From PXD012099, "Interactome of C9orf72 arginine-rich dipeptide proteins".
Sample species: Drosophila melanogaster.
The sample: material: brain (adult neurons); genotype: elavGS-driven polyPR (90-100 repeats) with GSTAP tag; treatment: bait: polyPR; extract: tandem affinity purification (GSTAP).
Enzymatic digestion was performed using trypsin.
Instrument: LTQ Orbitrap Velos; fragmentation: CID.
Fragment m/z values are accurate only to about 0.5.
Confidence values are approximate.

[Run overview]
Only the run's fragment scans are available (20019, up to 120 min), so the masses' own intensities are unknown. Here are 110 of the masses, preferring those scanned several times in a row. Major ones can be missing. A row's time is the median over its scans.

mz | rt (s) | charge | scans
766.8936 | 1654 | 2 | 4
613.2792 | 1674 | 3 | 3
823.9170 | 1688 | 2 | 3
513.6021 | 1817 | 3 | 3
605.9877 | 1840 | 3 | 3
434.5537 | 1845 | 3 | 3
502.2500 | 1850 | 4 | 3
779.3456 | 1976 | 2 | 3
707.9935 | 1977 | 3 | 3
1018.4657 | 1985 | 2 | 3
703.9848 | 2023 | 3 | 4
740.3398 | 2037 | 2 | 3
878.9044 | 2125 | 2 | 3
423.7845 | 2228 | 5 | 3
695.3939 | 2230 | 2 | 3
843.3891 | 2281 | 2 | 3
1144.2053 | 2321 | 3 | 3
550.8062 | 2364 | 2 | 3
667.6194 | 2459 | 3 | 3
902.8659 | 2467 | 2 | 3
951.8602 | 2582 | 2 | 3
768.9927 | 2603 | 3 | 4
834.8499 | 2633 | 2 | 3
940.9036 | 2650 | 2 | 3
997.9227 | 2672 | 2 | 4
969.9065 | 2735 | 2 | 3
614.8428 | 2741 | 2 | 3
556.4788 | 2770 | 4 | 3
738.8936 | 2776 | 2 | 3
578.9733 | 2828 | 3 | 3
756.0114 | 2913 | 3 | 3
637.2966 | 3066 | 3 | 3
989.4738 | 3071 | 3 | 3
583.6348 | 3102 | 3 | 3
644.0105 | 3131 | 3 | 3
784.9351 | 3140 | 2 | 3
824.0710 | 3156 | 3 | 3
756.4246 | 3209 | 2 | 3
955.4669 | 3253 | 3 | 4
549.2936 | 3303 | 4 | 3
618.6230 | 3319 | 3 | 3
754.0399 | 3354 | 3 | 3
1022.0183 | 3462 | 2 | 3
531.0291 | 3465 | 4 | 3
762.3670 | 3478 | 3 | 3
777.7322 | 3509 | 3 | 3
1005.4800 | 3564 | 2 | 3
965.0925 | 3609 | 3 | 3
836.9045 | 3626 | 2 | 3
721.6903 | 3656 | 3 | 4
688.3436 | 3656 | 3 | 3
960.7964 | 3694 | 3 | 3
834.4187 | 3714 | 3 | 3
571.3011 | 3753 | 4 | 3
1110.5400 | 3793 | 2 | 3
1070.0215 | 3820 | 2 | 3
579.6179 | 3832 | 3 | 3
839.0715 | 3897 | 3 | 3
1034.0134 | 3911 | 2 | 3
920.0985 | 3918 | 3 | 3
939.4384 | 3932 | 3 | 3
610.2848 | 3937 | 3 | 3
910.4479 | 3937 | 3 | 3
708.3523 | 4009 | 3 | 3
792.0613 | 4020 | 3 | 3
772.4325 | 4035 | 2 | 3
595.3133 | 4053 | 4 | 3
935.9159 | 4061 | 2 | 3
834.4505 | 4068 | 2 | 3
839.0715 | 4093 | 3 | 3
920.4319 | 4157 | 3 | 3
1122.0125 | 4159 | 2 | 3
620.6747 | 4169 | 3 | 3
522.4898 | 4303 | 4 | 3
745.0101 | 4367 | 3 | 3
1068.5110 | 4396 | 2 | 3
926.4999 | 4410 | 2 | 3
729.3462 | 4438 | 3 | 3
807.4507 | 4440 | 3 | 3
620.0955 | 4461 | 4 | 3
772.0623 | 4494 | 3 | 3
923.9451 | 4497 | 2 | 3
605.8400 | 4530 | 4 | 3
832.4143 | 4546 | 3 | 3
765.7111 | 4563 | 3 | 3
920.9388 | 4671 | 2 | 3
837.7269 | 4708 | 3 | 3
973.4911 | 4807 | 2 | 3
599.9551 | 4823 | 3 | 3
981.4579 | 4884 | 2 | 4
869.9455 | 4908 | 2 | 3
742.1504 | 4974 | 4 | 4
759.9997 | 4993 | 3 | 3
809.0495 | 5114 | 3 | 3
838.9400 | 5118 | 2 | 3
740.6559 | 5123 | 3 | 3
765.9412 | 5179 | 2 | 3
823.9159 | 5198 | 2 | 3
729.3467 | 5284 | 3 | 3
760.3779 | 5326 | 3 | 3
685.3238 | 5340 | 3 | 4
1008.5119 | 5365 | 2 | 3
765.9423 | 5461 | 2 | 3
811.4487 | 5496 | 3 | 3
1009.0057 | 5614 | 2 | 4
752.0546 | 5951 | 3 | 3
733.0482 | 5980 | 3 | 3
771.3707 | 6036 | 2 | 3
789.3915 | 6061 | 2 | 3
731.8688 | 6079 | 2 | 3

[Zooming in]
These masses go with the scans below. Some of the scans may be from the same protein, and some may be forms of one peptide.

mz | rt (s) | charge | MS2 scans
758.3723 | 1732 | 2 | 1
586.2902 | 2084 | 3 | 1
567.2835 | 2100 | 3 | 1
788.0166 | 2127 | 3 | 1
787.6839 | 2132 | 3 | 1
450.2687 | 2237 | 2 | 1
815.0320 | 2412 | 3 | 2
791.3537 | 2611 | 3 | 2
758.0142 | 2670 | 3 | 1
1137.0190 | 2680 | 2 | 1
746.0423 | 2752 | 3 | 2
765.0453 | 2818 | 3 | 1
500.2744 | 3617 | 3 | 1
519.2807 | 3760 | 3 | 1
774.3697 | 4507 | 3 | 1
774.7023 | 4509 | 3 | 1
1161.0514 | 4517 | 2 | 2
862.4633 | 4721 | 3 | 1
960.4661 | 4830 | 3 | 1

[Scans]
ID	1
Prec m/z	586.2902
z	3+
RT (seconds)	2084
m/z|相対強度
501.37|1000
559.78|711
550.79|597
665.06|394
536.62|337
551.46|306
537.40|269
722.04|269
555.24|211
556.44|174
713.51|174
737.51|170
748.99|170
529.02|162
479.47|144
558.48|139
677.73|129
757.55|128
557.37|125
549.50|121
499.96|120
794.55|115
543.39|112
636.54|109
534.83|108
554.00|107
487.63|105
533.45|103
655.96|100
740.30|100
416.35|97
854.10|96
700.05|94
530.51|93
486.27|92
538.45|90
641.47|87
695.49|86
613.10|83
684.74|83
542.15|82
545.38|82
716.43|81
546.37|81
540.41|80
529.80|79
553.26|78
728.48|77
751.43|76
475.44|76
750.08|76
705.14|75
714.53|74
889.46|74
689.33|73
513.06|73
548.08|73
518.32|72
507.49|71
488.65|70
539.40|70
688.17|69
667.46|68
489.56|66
Call: ENANGTNVYVGIH(+57.02)PSK (leaning, 65%) or other (doubtful, 35%)
Assigned peaks: [(479.47, "y8++"), (486.27, "b5"), (529.02, "y9++"), (551.46, "b11-H2O++"), (636.54, "y11++"), (665.06, "y12++"), (695.49, "y6"), (722.04, "y13++"), (757.55, "y14++"), (794.55, "y7")]

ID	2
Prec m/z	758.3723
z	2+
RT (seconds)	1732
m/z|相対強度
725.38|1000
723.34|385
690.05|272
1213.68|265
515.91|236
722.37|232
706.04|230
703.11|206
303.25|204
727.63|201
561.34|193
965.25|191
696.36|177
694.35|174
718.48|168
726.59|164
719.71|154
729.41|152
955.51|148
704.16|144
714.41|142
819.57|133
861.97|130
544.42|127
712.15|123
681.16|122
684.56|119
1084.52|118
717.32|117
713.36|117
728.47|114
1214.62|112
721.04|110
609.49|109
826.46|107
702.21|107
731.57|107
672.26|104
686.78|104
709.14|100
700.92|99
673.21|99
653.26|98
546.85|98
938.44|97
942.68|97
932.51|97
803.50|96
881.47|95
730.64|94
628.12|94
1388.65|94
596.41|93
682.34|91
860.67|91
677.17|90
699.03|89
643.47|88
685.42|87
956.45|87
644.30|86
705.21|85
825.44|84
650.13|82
Call: VAE(+57.02)EARLEEEQR (doubtful, 35%) or VAEE(+57.02)ARLEEEQR (doubtful, 30%) or (+57.02)-VAEEARLEEEQR (doubtful, 5%) or other (doubtful, 30%)
Same sequence; the site is what is uncertain.
Assigned peaks, assuming the first: [(303.25, "y2"), (515.91, "y8++"), (561.34, "y4"), (696.36, "b6-NH3"), (709.14, "y11++"), (803.50, "y6"), (826.46, "b7"), (938.44, "b8-NH3"), (955.51, "b8"), (956.45, "b8 M+1"), (1084.52, "b9"), (1213.68, "b10"), (1214.62, "b10 M+1")]

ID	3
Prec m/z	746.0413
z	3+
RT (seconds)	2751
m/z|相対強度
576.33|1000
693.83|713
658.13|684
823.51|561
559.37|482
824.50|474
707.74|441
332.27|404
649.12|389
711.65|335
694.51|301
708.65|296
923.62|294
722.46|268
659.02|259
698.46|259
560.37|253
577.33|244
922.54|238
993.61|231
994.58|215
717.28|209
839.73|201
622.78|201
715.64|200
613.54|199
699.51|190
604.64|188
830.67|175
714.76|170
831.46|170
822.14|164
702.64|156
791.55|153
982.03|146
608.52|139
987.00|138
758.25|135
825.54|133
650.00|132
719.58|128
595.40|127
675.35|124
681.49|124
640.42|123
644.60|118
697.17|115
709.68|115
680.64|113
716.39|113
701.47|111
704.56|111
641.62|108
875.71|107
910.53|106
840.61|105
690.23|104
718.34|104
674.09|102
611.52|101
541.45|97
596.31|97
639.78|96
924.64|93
Call: TYSSRPVTTSYAVTYPSVEK (fairly confident, 90%)
Assigned peaks: [(559.37, "y5"), (595.40, "b5"), (613.54, "b11-H2O++ or y11-H2O++"), (649.12, "b12-H2O++"), (658.13, "b12++ or y18+++"), (675.35, "b6-NH3"), (707.74, "b13++"), (722.46, "y6"), (758.25, "b14++"), (791.55, "b7"), (823.51, "y7"), (839.73, "b15++"), (922.54, "y8"), (993.61, "y9 or b9")]

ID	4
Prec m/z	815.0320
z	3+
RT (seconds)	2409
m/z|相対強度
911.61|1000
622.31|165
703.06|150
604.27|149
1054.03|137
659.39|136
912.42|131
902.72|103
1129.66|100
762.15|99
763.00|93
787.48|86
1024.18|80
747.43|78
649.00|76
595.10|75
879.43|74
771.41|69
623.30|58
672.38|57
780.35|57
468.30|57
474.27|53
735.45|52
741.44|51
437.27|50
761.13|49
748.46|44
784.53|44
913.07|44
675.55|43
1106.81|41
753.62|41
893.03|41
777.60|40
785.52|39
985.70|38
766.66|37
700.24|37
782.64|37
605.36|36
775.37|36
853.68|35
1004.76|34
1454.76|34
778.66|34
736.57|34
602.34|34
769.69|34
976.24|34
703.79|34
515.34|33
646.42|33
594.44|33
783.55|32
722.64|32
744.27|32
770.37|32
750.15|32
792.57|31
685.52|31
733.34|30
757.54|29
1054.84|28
Call: GGAPGGPGAPGGGGFGGQGGGGGYGGAGGGAGR (fairly confident, 90%)
Assigned peaks: [(474.27, "y6"), (602.34, "y8"), (604.27, "b9-H2O"), (605.36, "b9-H2O M+1"), (622.31, "b9"), (623.30, "b9 M+1"), (659.39, "y9"), (675.55, "y18++"), (777.60, "y20++"), (879.43, "y11"), (893.03, "b24++"), (911.61, "y24++"), (1024.18, "y27++"), (1129.66, "y30++")]

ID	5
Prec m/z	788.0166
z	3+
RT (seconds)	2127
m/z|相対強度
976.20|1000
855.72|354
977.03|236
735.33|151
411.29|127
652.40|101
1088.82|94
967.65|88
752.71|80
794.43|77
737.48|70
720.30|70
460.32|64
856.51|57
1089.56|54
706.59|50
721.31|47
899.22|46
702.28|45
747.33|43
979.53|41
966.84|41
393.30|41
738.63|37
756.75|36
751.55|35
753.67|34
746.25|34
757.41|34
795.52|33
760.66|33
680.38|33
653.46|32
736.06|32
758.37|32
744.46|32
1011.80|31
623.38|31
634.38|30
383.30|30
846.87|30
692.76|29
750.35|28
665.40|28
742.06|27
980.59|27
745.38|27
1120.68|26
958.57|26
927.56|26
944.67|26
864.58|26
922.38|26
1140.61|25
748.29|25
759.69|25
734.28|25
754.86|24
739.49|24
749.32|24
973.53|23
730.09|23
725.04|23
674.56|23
Call: GGAPGAPGSPGGGGYGGQGGAGGGYGGGGGR isolated at M+1 (confident, 98%)
Assigned peaks: [(393.30, "b6-H2O"), (411.29, "b6"), (460.32, "y6"), (623.38, "y7"), (634.38, "b9-H2O"), (652.40, "b9"), (653.46, "b9 M+1"), (680.38, "y8"), (737.48, "y9"), (738.63, "y9 M+1"), (794.43, "y10"), (795.52, "y10 M+1"), (855.72, "y22++"), (927.56, "y24++"), (976.20, "y25++"), (979.53, "y13"), (980.59, "y13 M+1"), (1088.82, "y28++"), (1089.56, "y14-H2O"), (1140.61, "b15")]

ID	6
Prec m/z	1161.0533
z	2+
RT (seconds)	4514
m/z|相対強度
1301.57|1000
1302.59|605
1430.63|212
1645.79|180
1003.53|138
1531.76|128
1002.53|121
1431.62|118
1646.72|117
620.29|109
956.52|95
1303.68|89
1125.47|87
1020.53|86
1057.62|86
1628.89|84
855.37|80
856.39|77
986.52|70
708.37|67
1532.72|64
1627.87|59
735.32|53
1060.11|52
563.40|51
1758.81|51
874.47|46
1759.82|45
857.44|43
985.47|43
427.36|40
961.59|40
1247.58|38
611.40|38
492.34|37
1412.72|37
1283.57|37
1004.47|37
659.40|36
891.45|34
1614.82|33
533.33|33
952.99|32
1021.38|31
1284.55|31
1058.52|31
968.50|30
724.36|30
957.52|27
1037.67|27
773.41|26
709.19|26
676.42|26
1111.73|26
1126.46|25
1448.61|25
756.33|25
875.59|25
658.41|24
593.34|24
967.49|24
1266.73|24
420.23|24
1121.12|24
Call: ALTNYLNTEPFTTFSEETSR (confident, 99%)
Assigned peaks: [(492.34, "y4"), (563.40, "b5"), (658.41, "b6-H2O"), (659.40, "b6-NH3"), (676.42, "b6"), (708.37, "y6"), (709.19, "y6 M+1"), (773.41, "b7-NH3"), (855.37, "y7"), (874.47, "b8-NH3"), (875.59, "b8-NH3 M+1"), (891.45, "b8"), (956.52, "y8"), (957.52, "y8 M+1"), (961.59, "y16++"), (1002.53, "b9-H2O"), (1003.53, "b9-NH3"), (1004.47, "b9-NH3 M+1"), (1020.53, "b9"), (1021.38, "b9 M+1"), (1057.62, "y9"), (1058.52, "y9 M+1"), (1125.47, "y19++"), (1247.58, "b11-NH3"), (1283.57, "y11-H2O"), (1301.57, "y11"), (1302.59, "y11 M+1"), (1412.72, "y12-H2O"), (1430.63, "y12"), (1431.62, "y12 M+1"), (1448.61, "b13-H2O"), (1531.76, "y13"), (1532.72, "y13 M+1"), (1627.87, "y14-H2O"), (1628.89, "y14-NH3"), (1645.79, "y14"), (1646.72, "y14 M+1"), (1758.81, "y15"), (1759.82, "y15 M+1")]

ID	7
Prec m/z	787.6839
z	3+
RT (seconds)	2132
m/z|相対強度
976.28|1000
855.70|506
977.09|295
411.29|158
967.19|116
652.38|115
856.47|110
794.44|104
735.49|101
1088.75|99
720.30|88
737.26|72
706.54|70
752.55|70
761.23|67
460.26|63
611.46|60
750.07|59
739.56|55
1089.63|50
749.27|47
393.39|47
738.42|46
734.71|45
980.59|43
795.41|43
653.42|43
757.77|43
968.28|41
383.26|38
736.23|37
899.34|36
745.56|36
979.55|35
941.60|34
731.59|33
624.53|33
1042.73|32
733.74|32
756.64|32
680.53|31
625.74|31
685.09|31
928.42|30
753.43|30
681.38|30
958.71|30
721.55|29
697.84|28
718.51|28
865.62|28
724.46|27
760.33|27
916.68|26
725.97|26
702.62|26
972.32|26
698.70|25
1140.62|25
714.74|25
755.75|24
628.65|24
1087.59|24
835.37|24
Call: GGAPGAPGSPGGGGYGGQGGAGGGYGGGGGR (confident, 99%)
Assigned peaks: [(411.29, "b6"), (460.26, "y6"), (611.46, "y16++"), (652.38, "b9"), (653.42, "b9 M+1"), (720.30, "b19++ or y9-NH3"), (737.26, "y9"), (794.44, "y10"), (795.41, "y10 M+1"), (855.70, "y22++"), (967.19, "y25-H2O++"), (976.28, "y25++"), (979.55, "y13"), (1088.75, "y28++"), (1140.62, "b15")]

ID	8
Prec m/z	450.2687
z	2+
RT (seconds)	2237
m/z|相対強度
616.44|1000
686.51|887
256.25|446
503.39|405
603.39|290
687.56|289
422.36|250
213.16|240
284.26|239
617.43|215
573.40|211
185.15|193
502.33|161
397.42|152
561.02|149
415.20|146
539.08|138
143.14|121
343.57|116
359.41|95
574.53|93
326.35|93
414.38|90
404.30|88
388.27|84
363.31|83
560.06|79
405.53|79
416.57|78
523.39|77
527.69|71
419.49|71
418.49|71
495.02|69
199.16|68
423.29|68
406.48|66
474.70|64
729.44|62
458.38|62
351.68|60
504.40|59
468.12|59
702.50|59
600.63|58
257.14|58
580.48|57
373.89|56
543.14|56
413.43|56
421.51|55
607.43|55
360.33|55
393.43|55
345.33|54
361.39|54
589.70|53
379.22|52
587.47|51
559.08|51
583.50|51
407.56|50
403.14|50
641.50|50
Call: IVLASGSPR (fairly confident, 85%) or other (doubtful, 15%)
Assigned peaks: [(185.15, "a2"), (213.16, "b2"), (326.35, "b3"), (359.41, "y3"), (397.42, "b4"), (503.39, "y5"), (504.40, "y5 M+1"), (523.39, "b6-H2O")]

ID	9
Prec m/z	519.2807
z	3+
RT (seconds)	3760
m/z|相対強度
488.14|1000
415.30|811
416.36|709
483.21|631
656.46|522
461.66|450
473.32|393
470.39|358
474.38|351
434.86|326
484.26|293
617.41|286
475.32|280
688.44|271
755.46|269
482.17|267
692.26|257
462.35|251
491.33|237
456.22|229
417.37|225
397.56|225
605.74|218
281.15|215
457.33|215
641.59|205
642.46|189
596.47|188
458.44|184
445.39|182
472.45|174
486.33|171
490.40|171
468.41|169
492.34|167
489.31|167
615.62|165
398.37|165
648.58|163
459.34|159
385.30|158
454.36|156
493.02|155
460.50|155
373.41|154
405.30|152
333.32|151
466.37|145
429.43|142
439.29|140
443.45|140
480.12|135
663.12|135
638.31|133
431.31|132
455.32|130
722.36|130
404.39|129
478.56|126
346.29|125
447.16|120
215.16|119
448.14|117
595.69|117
Call: IAAEE(+57.02)ALLAEAAAQK (tentative, 50%) or IAAE(+57.02)EALLAEAAAQK (doubtful, 20%) or (+57.02)-IAAEEALLAEAAAQK (doubtful, 15%) or other (doubtful, 15%)
Same sequence; the site is what is uncertain.
Assigned peaks, assuming the first: [(346.29, "y3"), (385.30, "b4"), (434.86, "b8++"), (470.39, "b9++"), (617.41, "y6"), (641.59, "b13++"), (688.44, "y7"), (755.46, "b7")]

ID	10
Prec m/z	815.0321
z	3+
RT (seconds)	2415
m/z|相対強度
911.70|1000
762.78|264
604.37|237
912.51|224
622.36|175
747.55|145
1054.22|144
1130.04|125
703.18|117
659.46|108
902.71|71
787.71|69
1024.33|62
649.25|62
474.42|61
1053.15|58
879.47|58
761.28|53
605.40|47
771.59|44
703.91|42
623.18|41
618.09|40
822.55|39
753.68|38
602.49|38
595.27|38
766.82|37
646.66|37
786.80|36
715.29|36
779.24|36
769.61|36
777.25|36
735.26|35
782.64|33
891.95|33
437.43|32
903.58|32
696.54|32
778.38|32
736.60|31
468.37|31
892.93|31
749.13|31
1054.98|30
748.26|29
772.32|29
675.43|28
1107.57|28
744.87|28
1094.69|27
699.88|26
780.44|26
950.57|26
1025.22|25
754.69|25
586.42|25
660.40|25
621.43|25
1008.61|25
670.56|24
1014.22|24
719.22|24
The same precursor as scan 4 and at about the same time. The peaks in common include scan 4's b9, y6, y8, y9, y11, y18++ and y24++.
Call: GGAPGGPGAPGGGGFGGQGGGGGYGGAGGGAGR (fairly confident, 90%)
Assigned peaks: [(474.42, "y6"), (602.49, "y8"), (604.37, "b9-H2O"), (605.40, "b9-H2O M+1"), (622.36, "b9"), (623.18, "b9 M+1"), (659.46, "y9"), (660.40, "y9 M+1"), (675.43, "y18++"), (822.55, "y10"), (879.47, "y11"), (911.70, "y24++"), (1094.69, "b15"), (1107.57, "y15")]

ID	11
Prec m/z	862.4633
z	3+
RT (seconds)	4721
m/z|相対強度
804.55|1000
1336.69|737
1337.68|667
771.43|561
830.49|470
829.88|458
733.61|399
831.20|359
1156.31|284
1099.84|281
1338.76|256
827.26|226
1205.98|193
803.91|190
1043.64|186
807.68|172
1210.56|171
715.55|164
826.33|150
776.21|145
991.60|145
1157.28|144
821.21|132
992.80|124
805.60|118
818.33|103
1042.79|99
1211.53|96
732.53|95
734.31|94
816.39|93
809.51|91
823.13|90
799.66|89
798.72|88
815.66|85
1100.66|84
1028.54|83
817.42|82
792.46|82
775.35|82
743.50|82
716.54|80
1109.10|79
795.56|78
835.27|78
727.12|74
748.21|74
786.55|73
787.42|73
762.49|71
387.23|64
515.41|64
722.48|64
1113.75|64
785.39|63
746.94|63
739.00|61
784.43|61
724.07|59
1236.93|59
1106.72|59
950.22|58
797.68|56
Call: LEIRWSLNSAPIVNGENGFTLVR (tentative, 50%) or other (tentative, 50%)
Assigned peaks: [(797.68, "b14++"), (826.33, "b15++"), (1099.84, "b9"), (1100.66, "b9 M+1"), (1106.72, "y10"), (1205.98, "y11"), (1236.93, "y22++")]

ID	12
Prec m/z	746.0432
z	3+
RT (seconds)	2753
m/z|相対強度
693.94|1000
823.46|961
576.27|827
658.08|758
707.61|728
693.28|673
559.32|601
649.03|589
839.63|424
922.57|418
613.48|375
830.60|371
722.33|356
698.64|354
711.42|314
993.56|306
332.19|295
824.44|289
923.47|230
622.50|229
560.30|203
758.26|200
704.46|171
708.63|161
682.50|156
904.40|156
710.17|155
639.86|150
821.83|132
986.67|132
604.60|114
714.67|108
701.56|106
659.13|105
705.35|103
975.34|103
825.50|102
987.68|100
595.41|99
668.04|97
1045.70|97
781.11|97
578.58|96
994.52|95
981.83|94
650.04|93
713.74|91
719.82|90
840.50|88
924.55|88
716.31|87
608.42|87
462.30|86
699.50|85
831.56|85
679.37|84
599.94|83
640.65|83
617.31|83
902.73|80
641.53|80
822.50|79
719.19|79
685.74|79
The same precursor as scan 3 and at about the same time. Recurring here: scan 3's b5, b13++, b15++, y5, y6, y7 and y8.
Call: TYSSRPVTTSYAVTYPSVEK (confident, 99%)
Assigned peaks: [(462.30, "y4"), (559.32, "y5"), (560.30, "y5 M+1"), (595.41, "b5"), (613.48, "b11-H2O++ or y11-H2O++"), (622.50, "y11++ or b11++"), (649.03, "b12-H2O++"), (658.08, "b12++ or y18+++"), (707.61, "b13++"), (722.33, "y6"), (823.46, "y7"), (824.44, "y7 M+1"), (830.60, "b15-H2O++"), (839.63, "b15++"), (922.57, "y8"), (923.47, "y8 M+1"), (986.67, "y18++"), (993.56, "y9 or b9"), (1045.70, "b19++")]

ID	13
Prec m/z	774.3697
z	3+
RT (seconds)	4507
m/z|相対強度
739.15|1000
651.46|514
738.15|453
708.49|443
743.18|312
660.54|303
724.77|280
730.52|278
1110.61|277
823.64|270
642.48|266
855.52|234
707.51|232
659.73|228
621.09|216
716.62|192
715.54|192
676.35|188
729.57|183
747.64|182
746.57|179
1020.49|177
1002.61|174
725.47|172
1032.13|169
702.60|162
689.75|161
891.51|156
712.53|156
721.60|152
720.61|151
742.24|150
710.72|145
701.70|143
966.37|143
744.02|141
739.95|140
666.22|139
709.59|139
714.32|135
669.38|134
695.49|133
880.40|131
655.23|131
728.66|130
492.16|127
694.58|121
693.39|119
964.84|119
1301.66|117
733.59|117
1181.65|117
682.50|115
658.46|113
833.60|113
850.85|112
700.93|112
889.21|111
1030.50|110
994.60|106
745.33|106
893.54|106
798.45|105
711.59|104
Same neutral mass as scan 6, in a different charge state and at about the same time. The peaks in common include that scan's b6, b8, b9, y4, y6, y7 and y11.
Call: ALTNYLNTEPFTTFSEETSR (fairly confident, 90%)
Assigned peaks: [(492.16, "y4"), (621.09, "y5"), (651.46, "y11++"), (676.35, "b6"), (708.49, "y6"), (709.59, "y6 M+1"), (823.64, "y14++"), (850.85, "b15++"), (855.52, "y7"), (891.51, "b8"), (1020.49, "b9"), (1030.50, "b18++"), (1301.66, "y11")]

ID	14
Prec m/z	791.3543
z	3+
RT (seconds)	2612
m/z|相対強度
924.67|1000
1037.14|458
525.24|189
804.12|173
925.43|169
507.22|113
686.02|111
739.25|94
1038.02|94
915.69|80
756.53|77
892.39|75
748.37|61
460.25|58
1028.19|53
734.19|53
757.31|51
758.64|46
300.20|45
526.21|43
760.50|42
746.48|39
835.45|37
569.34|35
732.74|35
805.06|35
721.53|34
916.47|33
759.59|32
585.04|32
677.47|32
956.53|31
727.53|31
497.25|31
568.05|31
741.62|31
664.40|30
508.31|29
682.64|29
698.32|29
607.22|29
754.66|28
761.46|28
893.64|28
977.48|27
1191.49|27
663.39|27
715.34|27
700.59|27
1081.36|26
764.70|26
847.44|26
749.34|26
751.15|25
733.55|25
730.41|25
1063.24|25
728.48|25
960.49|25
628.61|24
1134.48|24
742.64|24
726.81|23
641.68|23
Call: GGGGAPGAPGSPGGGGFGGQGGGGGFGGGGGR (fairly confident, 90%)
Assigned peaks: [(300.20, "b5"), (460.25, "y6"), (507.22, "b8-H2O"), (508.31, "b8-H2O M+1"), (525.24, "b8"), (526.21, "b8 M+1"), (607.22, "y7"), (664.40, "y8"), (698.32, "y18++"), (726.81, "y19++"), (748.37, "b11-H2O"), (749.34, "b11-H2O M+1"), (804.12, "y21++"), (847.44, "y22++"), (892.39, "y12"), (924.67, "y24++"), (977.48, "b14"), (1037.14, "y27++"), (1134.48, "y15")]

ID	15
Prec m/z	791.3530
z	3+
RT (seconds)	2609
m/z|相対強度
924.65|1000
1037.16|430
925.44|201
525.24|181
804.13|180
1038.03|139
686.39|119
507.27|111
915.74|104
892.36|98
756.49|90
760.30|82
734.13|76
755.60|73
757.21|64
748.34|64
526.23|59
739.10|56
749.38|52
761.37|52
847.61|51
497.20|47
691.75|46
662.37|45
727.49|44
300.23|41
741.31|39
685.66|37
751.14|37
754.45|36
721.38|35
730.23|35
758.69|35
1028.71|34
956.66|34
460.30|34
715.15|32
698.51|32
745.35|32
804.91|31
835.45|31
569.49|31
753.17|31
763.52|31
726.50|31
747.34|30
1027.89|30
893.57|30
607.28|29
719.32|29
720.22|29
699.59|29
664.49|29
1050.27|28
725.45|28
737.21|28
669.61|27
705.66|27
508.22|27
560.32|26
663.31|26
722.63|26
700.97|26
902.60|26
Same precursor as scan 14 and at about the same time. Recurring here: scan 14's b8, y6, y7, y12, y18++, y21++, y24++ and y27++.
Call: GGGGAPGAPGSPGGGGFGGQGGGGGFGGGGGR (fairly confident, 90%)
Assigned peaks: [(300.23, "b5"), (460.30, "y6"), (507.27, "b8-H2O"), (508.22, "b8-H2O M+1"), (525.24, "b8"), (526.23, "b8 M+1"), (607.28, "y7"), (698.51, "y18++"), (721.38, "y9"), (748.34, "b11-H2O"), (760.30, "y10-H2O or b21-H2O++"), (804.13, "y21++"), (892.36, "y12"), (915.74, "y24-H2O++ or y24-NH3++"), (924.65, "y24++"), (1037.16, "y27++")]

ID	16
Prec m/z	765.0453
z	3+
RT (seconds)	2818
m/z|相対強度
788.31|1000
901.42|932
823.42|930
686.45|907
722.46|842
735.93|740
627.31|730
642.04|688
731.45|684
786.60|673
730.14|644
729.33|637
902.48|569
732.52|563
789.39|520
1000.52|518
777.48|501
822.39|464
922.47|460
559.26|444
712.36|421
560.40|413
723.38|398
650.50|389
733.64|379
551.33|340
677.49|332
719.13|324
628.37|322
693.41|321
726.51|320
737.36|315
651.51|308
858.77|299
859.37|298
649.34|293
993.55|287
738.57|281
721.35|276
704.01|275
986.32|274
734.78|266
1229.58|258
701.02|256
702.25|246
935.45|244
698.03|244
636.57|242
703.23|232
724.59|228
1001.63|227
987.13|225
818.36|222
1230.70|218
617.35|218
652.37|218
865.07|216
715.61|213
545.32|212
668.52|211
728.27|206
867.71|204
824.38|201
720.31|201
Call: (+57.02)-TYSSRPVTTSYAVTYPSVEK (doubtful, 35%) or other (leaning, 65%)
Assigned peaks: [(559.26, "y5"), (686.45, "b12++"), (721.35, "a6"), (722.46, "y6"), (735.93, "b13++"), (786.60, "b14++"), (823.42, "y7"), (824.38, "y7 M+1"), (922.47, "y8"), (993.55, "y9")]

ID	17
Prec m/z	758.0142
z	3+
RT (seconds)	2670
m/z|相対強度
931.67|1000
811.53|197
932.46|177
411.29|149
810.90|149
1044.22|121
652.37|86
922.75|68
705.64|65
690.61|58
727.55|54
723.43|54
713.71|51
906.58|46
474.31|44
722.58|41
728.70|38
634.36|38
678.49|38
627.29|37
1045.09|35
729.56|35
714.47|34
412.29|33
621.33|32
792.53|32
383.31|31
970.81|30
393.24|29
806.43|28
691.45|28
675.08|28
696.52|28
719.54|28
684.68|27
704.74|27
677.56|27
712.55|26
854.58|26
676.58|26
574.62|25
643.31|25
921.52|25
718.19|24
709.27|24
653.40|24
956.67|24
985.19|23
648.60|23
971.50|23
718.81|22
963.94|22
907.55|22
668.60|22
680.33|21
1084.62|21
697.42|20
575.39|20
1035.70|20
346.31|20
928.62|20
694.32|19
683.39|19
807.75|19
Call: GGAPGAPGSPGGGGFGGQGGGGGFGAGGGR (confident, 99%)
Assigned peaks: [(346.31, "y4"), (393.24, "b6-H2O"), (411.29, "b6"), (412.29, "b6 M+1"), (474.31, "y6"), (621.33, "y7"), (634.36, "b9-H2O"), (652.37, "b9"), (653.40, "b9 M+1"), (678.49, "y8"), (792.53, "y10"), (806.43, "b11"), (810.90, "y21++"), (854.58, "y22++"), (906.58, "y12"), (907.55, "y12 M+1"), (931.67, "y24++"), (1044.22, "y27++")]

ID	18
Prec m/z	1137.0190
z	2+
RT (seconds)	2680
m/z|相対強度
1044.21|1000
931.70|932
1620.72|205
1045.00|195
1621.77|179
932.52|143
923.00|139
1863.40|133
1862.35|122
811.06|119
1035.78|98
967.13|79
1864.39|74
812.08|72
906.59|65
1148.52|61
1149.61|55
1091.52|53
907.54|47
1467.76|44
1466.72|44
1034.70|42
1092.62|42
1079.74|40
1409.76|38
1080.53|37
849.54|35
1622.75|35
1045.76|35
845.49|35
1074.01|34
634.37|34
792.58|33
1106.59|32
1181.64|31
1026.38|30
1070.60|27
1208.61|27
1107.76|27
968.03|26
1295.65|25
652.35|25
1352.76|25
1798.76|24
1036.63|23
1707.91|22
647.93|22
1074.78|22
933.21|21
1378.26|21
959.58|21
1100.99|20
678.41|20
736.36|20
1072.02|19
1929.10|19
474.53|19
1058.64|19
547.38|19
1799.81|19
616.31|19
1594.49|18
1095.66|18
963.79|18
Call: GGAPGAPGSPGGGGFGGQGGGGGFGAGGGR isolated at M+1 (confident, 99%)
Assigned peaks: [(547.38, "b8-H2O"), (634.37, "b9-H2O"), (652.35, "b9"), (678.41, "y8"), (792.58, "y10"), (811.06, "y21++"), (845.49, "b12-H2O"), (849.54, "y11"), (906.59, "y12"), (907.54, "y12 M+1"), (931.70, "y24++"), (959.58, "b14-H2O"), (967.13, "y25++"), (1034.70, "y13"), (1044.21, "y27++"), (1079.74, "y28++"), (1091.52, "y14"), (1092.62, "y14 M+1"), (1106.59, "b15-H2O"), (1107.76, "b15-H2O M+1"), (1148.52, "y15"), (1149.61, "y15 M+1"), (1181.64, "b16"), (1295.65, "y16"), (1352.76, "y17"), (1409.76, "y18"), (1466.72, "y19"), (1467.76, "y19 M+1"), (1620.72, "y21"), (1621.77, "y21 M+1"), (1707.91, "y22"), (1798.76, "b24"), (1799.81, "b24 M+1")]

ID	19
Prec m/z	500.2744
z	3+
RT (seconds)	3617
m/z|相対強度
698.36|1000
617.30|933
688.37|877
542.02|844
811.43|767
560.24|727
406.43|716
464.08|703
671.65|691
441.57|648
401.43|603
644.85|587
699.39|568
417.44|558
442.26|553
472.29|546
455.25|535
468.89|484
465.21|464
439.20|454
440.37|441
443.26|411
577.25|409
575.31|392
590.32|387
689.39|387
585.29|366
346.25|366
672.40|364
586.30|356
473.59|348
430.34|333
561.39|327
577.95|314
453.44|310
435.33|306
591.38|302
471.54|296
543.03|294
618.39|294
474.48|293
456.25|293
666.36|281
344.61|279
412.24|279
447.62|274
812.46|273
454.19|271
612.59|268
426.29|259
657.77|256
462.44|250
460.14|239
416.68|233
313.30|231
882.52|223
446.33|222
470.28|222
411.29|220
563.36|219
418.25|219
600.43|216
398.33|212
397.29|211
Call: IAAEEALLAEAAAQK (confident, 99%)
Assigned peaks: [(344.61, "y7++"), (346.25, "y3"), (397.29, "b8-H2O++"), (401.43, "y8++"), (406.43, "b8++"), (470.28, "y5-H2O"), (542.02, "b11++"), (577.25, "b12++"), (585.29, "b6"), (617.30, "y6"), (618.39, "y6 M+1"), (657.77, "y13++"), (688.37, "y7"), (689.39, "y7 M+1"), (698.36, "b7"), (699.39, "b7 M+1"), (811.43, "b8"), (812.46, "b8 M+1"), (882.52, "b9")]

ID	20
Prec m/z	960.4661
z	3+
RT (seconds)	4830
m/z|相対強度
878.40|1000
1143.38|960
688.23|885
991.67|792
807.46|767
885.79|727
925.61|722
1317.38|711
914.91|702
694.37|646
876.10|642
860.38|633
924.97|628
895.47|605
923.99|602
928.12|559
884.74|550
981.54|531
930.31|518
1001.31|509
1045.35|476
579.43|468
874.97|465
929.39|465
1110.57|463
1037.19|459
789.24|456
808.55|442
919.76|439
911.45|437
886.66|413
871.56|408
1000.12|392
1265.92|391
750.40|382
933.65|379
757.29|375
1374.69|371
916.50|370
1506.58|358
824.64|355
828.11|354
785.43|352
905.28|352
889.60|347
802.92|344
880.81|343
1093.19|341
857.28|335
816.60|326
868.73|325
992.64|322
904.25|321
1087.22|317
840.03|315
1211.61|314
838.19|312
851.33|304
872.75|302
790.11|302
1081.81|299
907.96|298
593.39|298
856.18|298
Call: SC(+57.02)TPFPVTGYTYEPASQLALDAYVAR isolated at M+2 (fairly confident, 85%) or other (doubtful, 15%)
Assigned peaks: [(579.43, "y5"), (593.39, "b5"), (688.23, "y13++"), (694.37, "y6"), (807.46, "y7"), (808.55, "y7 M+1"), (878.40, "y8"), (884.74, "y16++"), (991.67, "y9"), (992.64, "y9 M+1"), (1045.35, "y19++"), (1110.57, "b10"), (1143.38, "y21++"), (1211.61, "b11"), (1374.69, "b12 or y13")]

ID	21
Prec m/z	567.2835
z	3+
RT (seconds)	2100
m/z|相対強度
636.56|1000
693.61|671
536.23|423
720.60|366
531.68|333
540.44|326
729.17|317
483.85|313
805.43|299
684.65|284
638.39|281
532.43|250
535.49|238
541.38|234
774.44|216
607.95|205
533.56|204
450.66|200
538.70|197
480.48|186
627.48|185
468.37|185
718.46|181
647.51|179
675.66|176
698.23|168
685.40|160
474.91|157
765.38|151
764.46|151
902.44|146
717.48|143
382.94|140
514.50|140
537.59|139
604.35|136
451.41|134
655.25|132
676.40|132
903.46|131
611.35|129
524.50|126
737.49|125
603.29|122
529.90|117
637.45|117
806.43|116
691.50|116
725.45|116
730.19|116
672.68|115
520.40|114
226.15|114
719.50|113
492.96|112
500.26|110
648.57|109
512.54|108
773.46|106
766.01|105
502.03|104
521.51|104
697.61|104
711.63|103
Call: ENANGTNVYVGIHPSK (confident, 99%)
Assigned peaks: [(450.66, "y8++"), (468.37, "y4"), (500.26, "y9++"), (531.68, "b10++"), (607.95, "y11++ or b12-H2O++"), (636.56, "y12++"), (638.39, "y6"), (693.61, "y13++"), (729.17, "y14++"), (737.49, "y7")]

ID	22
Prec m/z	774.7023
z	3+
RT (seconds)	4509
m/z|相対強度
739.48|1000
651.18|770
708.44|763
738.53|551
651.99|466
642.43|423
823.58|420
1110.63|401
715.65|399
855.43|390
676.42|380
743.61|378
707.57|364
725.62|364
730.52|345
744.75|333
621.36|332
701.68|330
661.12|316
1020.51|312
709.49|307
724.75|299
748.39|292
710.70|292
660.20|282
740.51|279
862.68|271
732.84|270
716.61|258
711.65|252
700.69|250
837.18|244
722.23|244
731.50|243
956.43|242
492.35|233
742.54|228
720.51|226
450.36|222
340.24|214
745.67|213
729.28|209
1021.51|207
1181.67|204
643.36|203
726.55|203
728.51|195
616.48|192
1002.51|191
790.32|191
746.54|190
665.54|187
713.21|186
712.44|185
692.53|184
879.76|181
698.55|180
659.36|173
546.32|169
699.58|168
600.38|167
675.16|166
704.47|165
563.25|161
Call: ALTNYLNTEPFTTFSEETSR isolated at M+1 (confident, 99%)
Assigned peaks: [(492.35, "y4"), (546.32, "b5-NH3"), (563.25, "b5"), (621.36, "y5"), (651.18, "y11++"), (659.36, "b6-NH3"), (676.42, "b6"), (708.44, "y6"), (709.49, "y6 M+1"), (715.65, "y12++"), (790.32, "b7"), (823.58, "y14++"), (855.43, "y7"), (956.43, "y8"), (1002.51, "b9-H2O"), (1020.51, "b9"), (1021.51, "b9 M+1")]

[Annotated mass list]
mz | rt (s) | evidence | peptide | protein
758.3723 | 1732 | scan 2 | VAE(+57.02)EARLEEEQR (only a guess) | CG45076, if the peptide is right
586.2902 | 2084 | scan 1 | ENANGTNVYVGIH(+57.02)PSK (uncertain) | RpL26, if the peptide is right
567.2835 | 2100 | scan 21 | ENANGTNVYVGIHPSK | RpL26
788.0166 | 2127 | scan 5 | GGAPGAPGSPGGGGYGGQGGAGGGYGGGGGR isolated at M+1 | Cpr47Ef
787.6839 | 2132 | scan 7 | GGAPGAPGSPGGGGYGGQGGAGGGYGGGGGR | Cpr47Ef
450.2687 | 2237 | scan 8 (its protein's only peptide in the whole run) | IVLASGSPR | Uncharacterized protein, isoform A (Q86BM0) (rests on one peptide)
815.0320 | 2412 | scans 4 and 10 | GGAPGGPGAPGGGGFGGQGGGGGYGGAGGGAGR | Cpr47Ef
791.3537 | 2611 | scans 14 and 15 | GGGGAPGAPGSPGGGGFGGQGGGGGFGGGGGR | Cpr47Ef
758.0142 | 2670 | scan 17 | GGAPGAPGSPGGGGFGGQGGGGGFGAGGGR | Cpr47Ef
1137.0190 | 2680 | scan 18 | GGAPGAPGSPGGGGFGGQGGGGGFGAGGGR isolated at M+1 | Cpr47Ef
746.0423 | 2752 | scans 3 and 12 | TYSSRPVTTSYAVTYPSVEK | CG45076
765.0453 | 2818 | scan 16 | (+57.02)-TYSSRPVTTSYAVTYPSVEK (only a guess) | CG45076, if the peptide is right
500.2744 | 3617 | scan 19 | IAAEEALLAEAAAQK | CG45076
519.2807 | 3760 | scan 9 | IAAEE(+57.02)ALLAEAAAQK (site uncertain) | CG45076
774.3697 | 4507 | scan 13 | ALTNYLNTEPFTTFSEETSR | CG45076
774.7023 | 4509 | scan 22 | ALTNYLNTEPFTTFSEETSR isolated at M+1 | CG45076
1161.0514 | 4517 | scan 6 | ALTNYLNTEPFTTFSEETSR | CG45076
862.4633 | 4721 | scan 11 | LEIRWSLNSAPIVNGENGFTLVR (only a guess) | Dscam1, if the peptide is right
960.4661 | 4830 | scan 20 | SC(+57.02)TPFPVTGYTYEPASQLALDAYVAR isolated at M+2 | CG45076

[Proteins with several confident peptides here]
- Scans 3, 6, 9, 12, 13, 19, 20 and 22: 4 peptides of Uncharacterized protein CG45076 (CG45076, C0HK92). These scans cover residues 12-31, 187-206, 228-253 and 378-392 of its 619 residues. Scans 2 and 16 may belong here too.
- Scans 4, 5, 7, 10, 14, 15, 17 and 18: 4 peptides of Cuticular protein 47Ef, isoform C (Cpr47Ef, A1Z8H7). These scans cover residues 294-326, 360-422 and 488-517 of its 612 residues.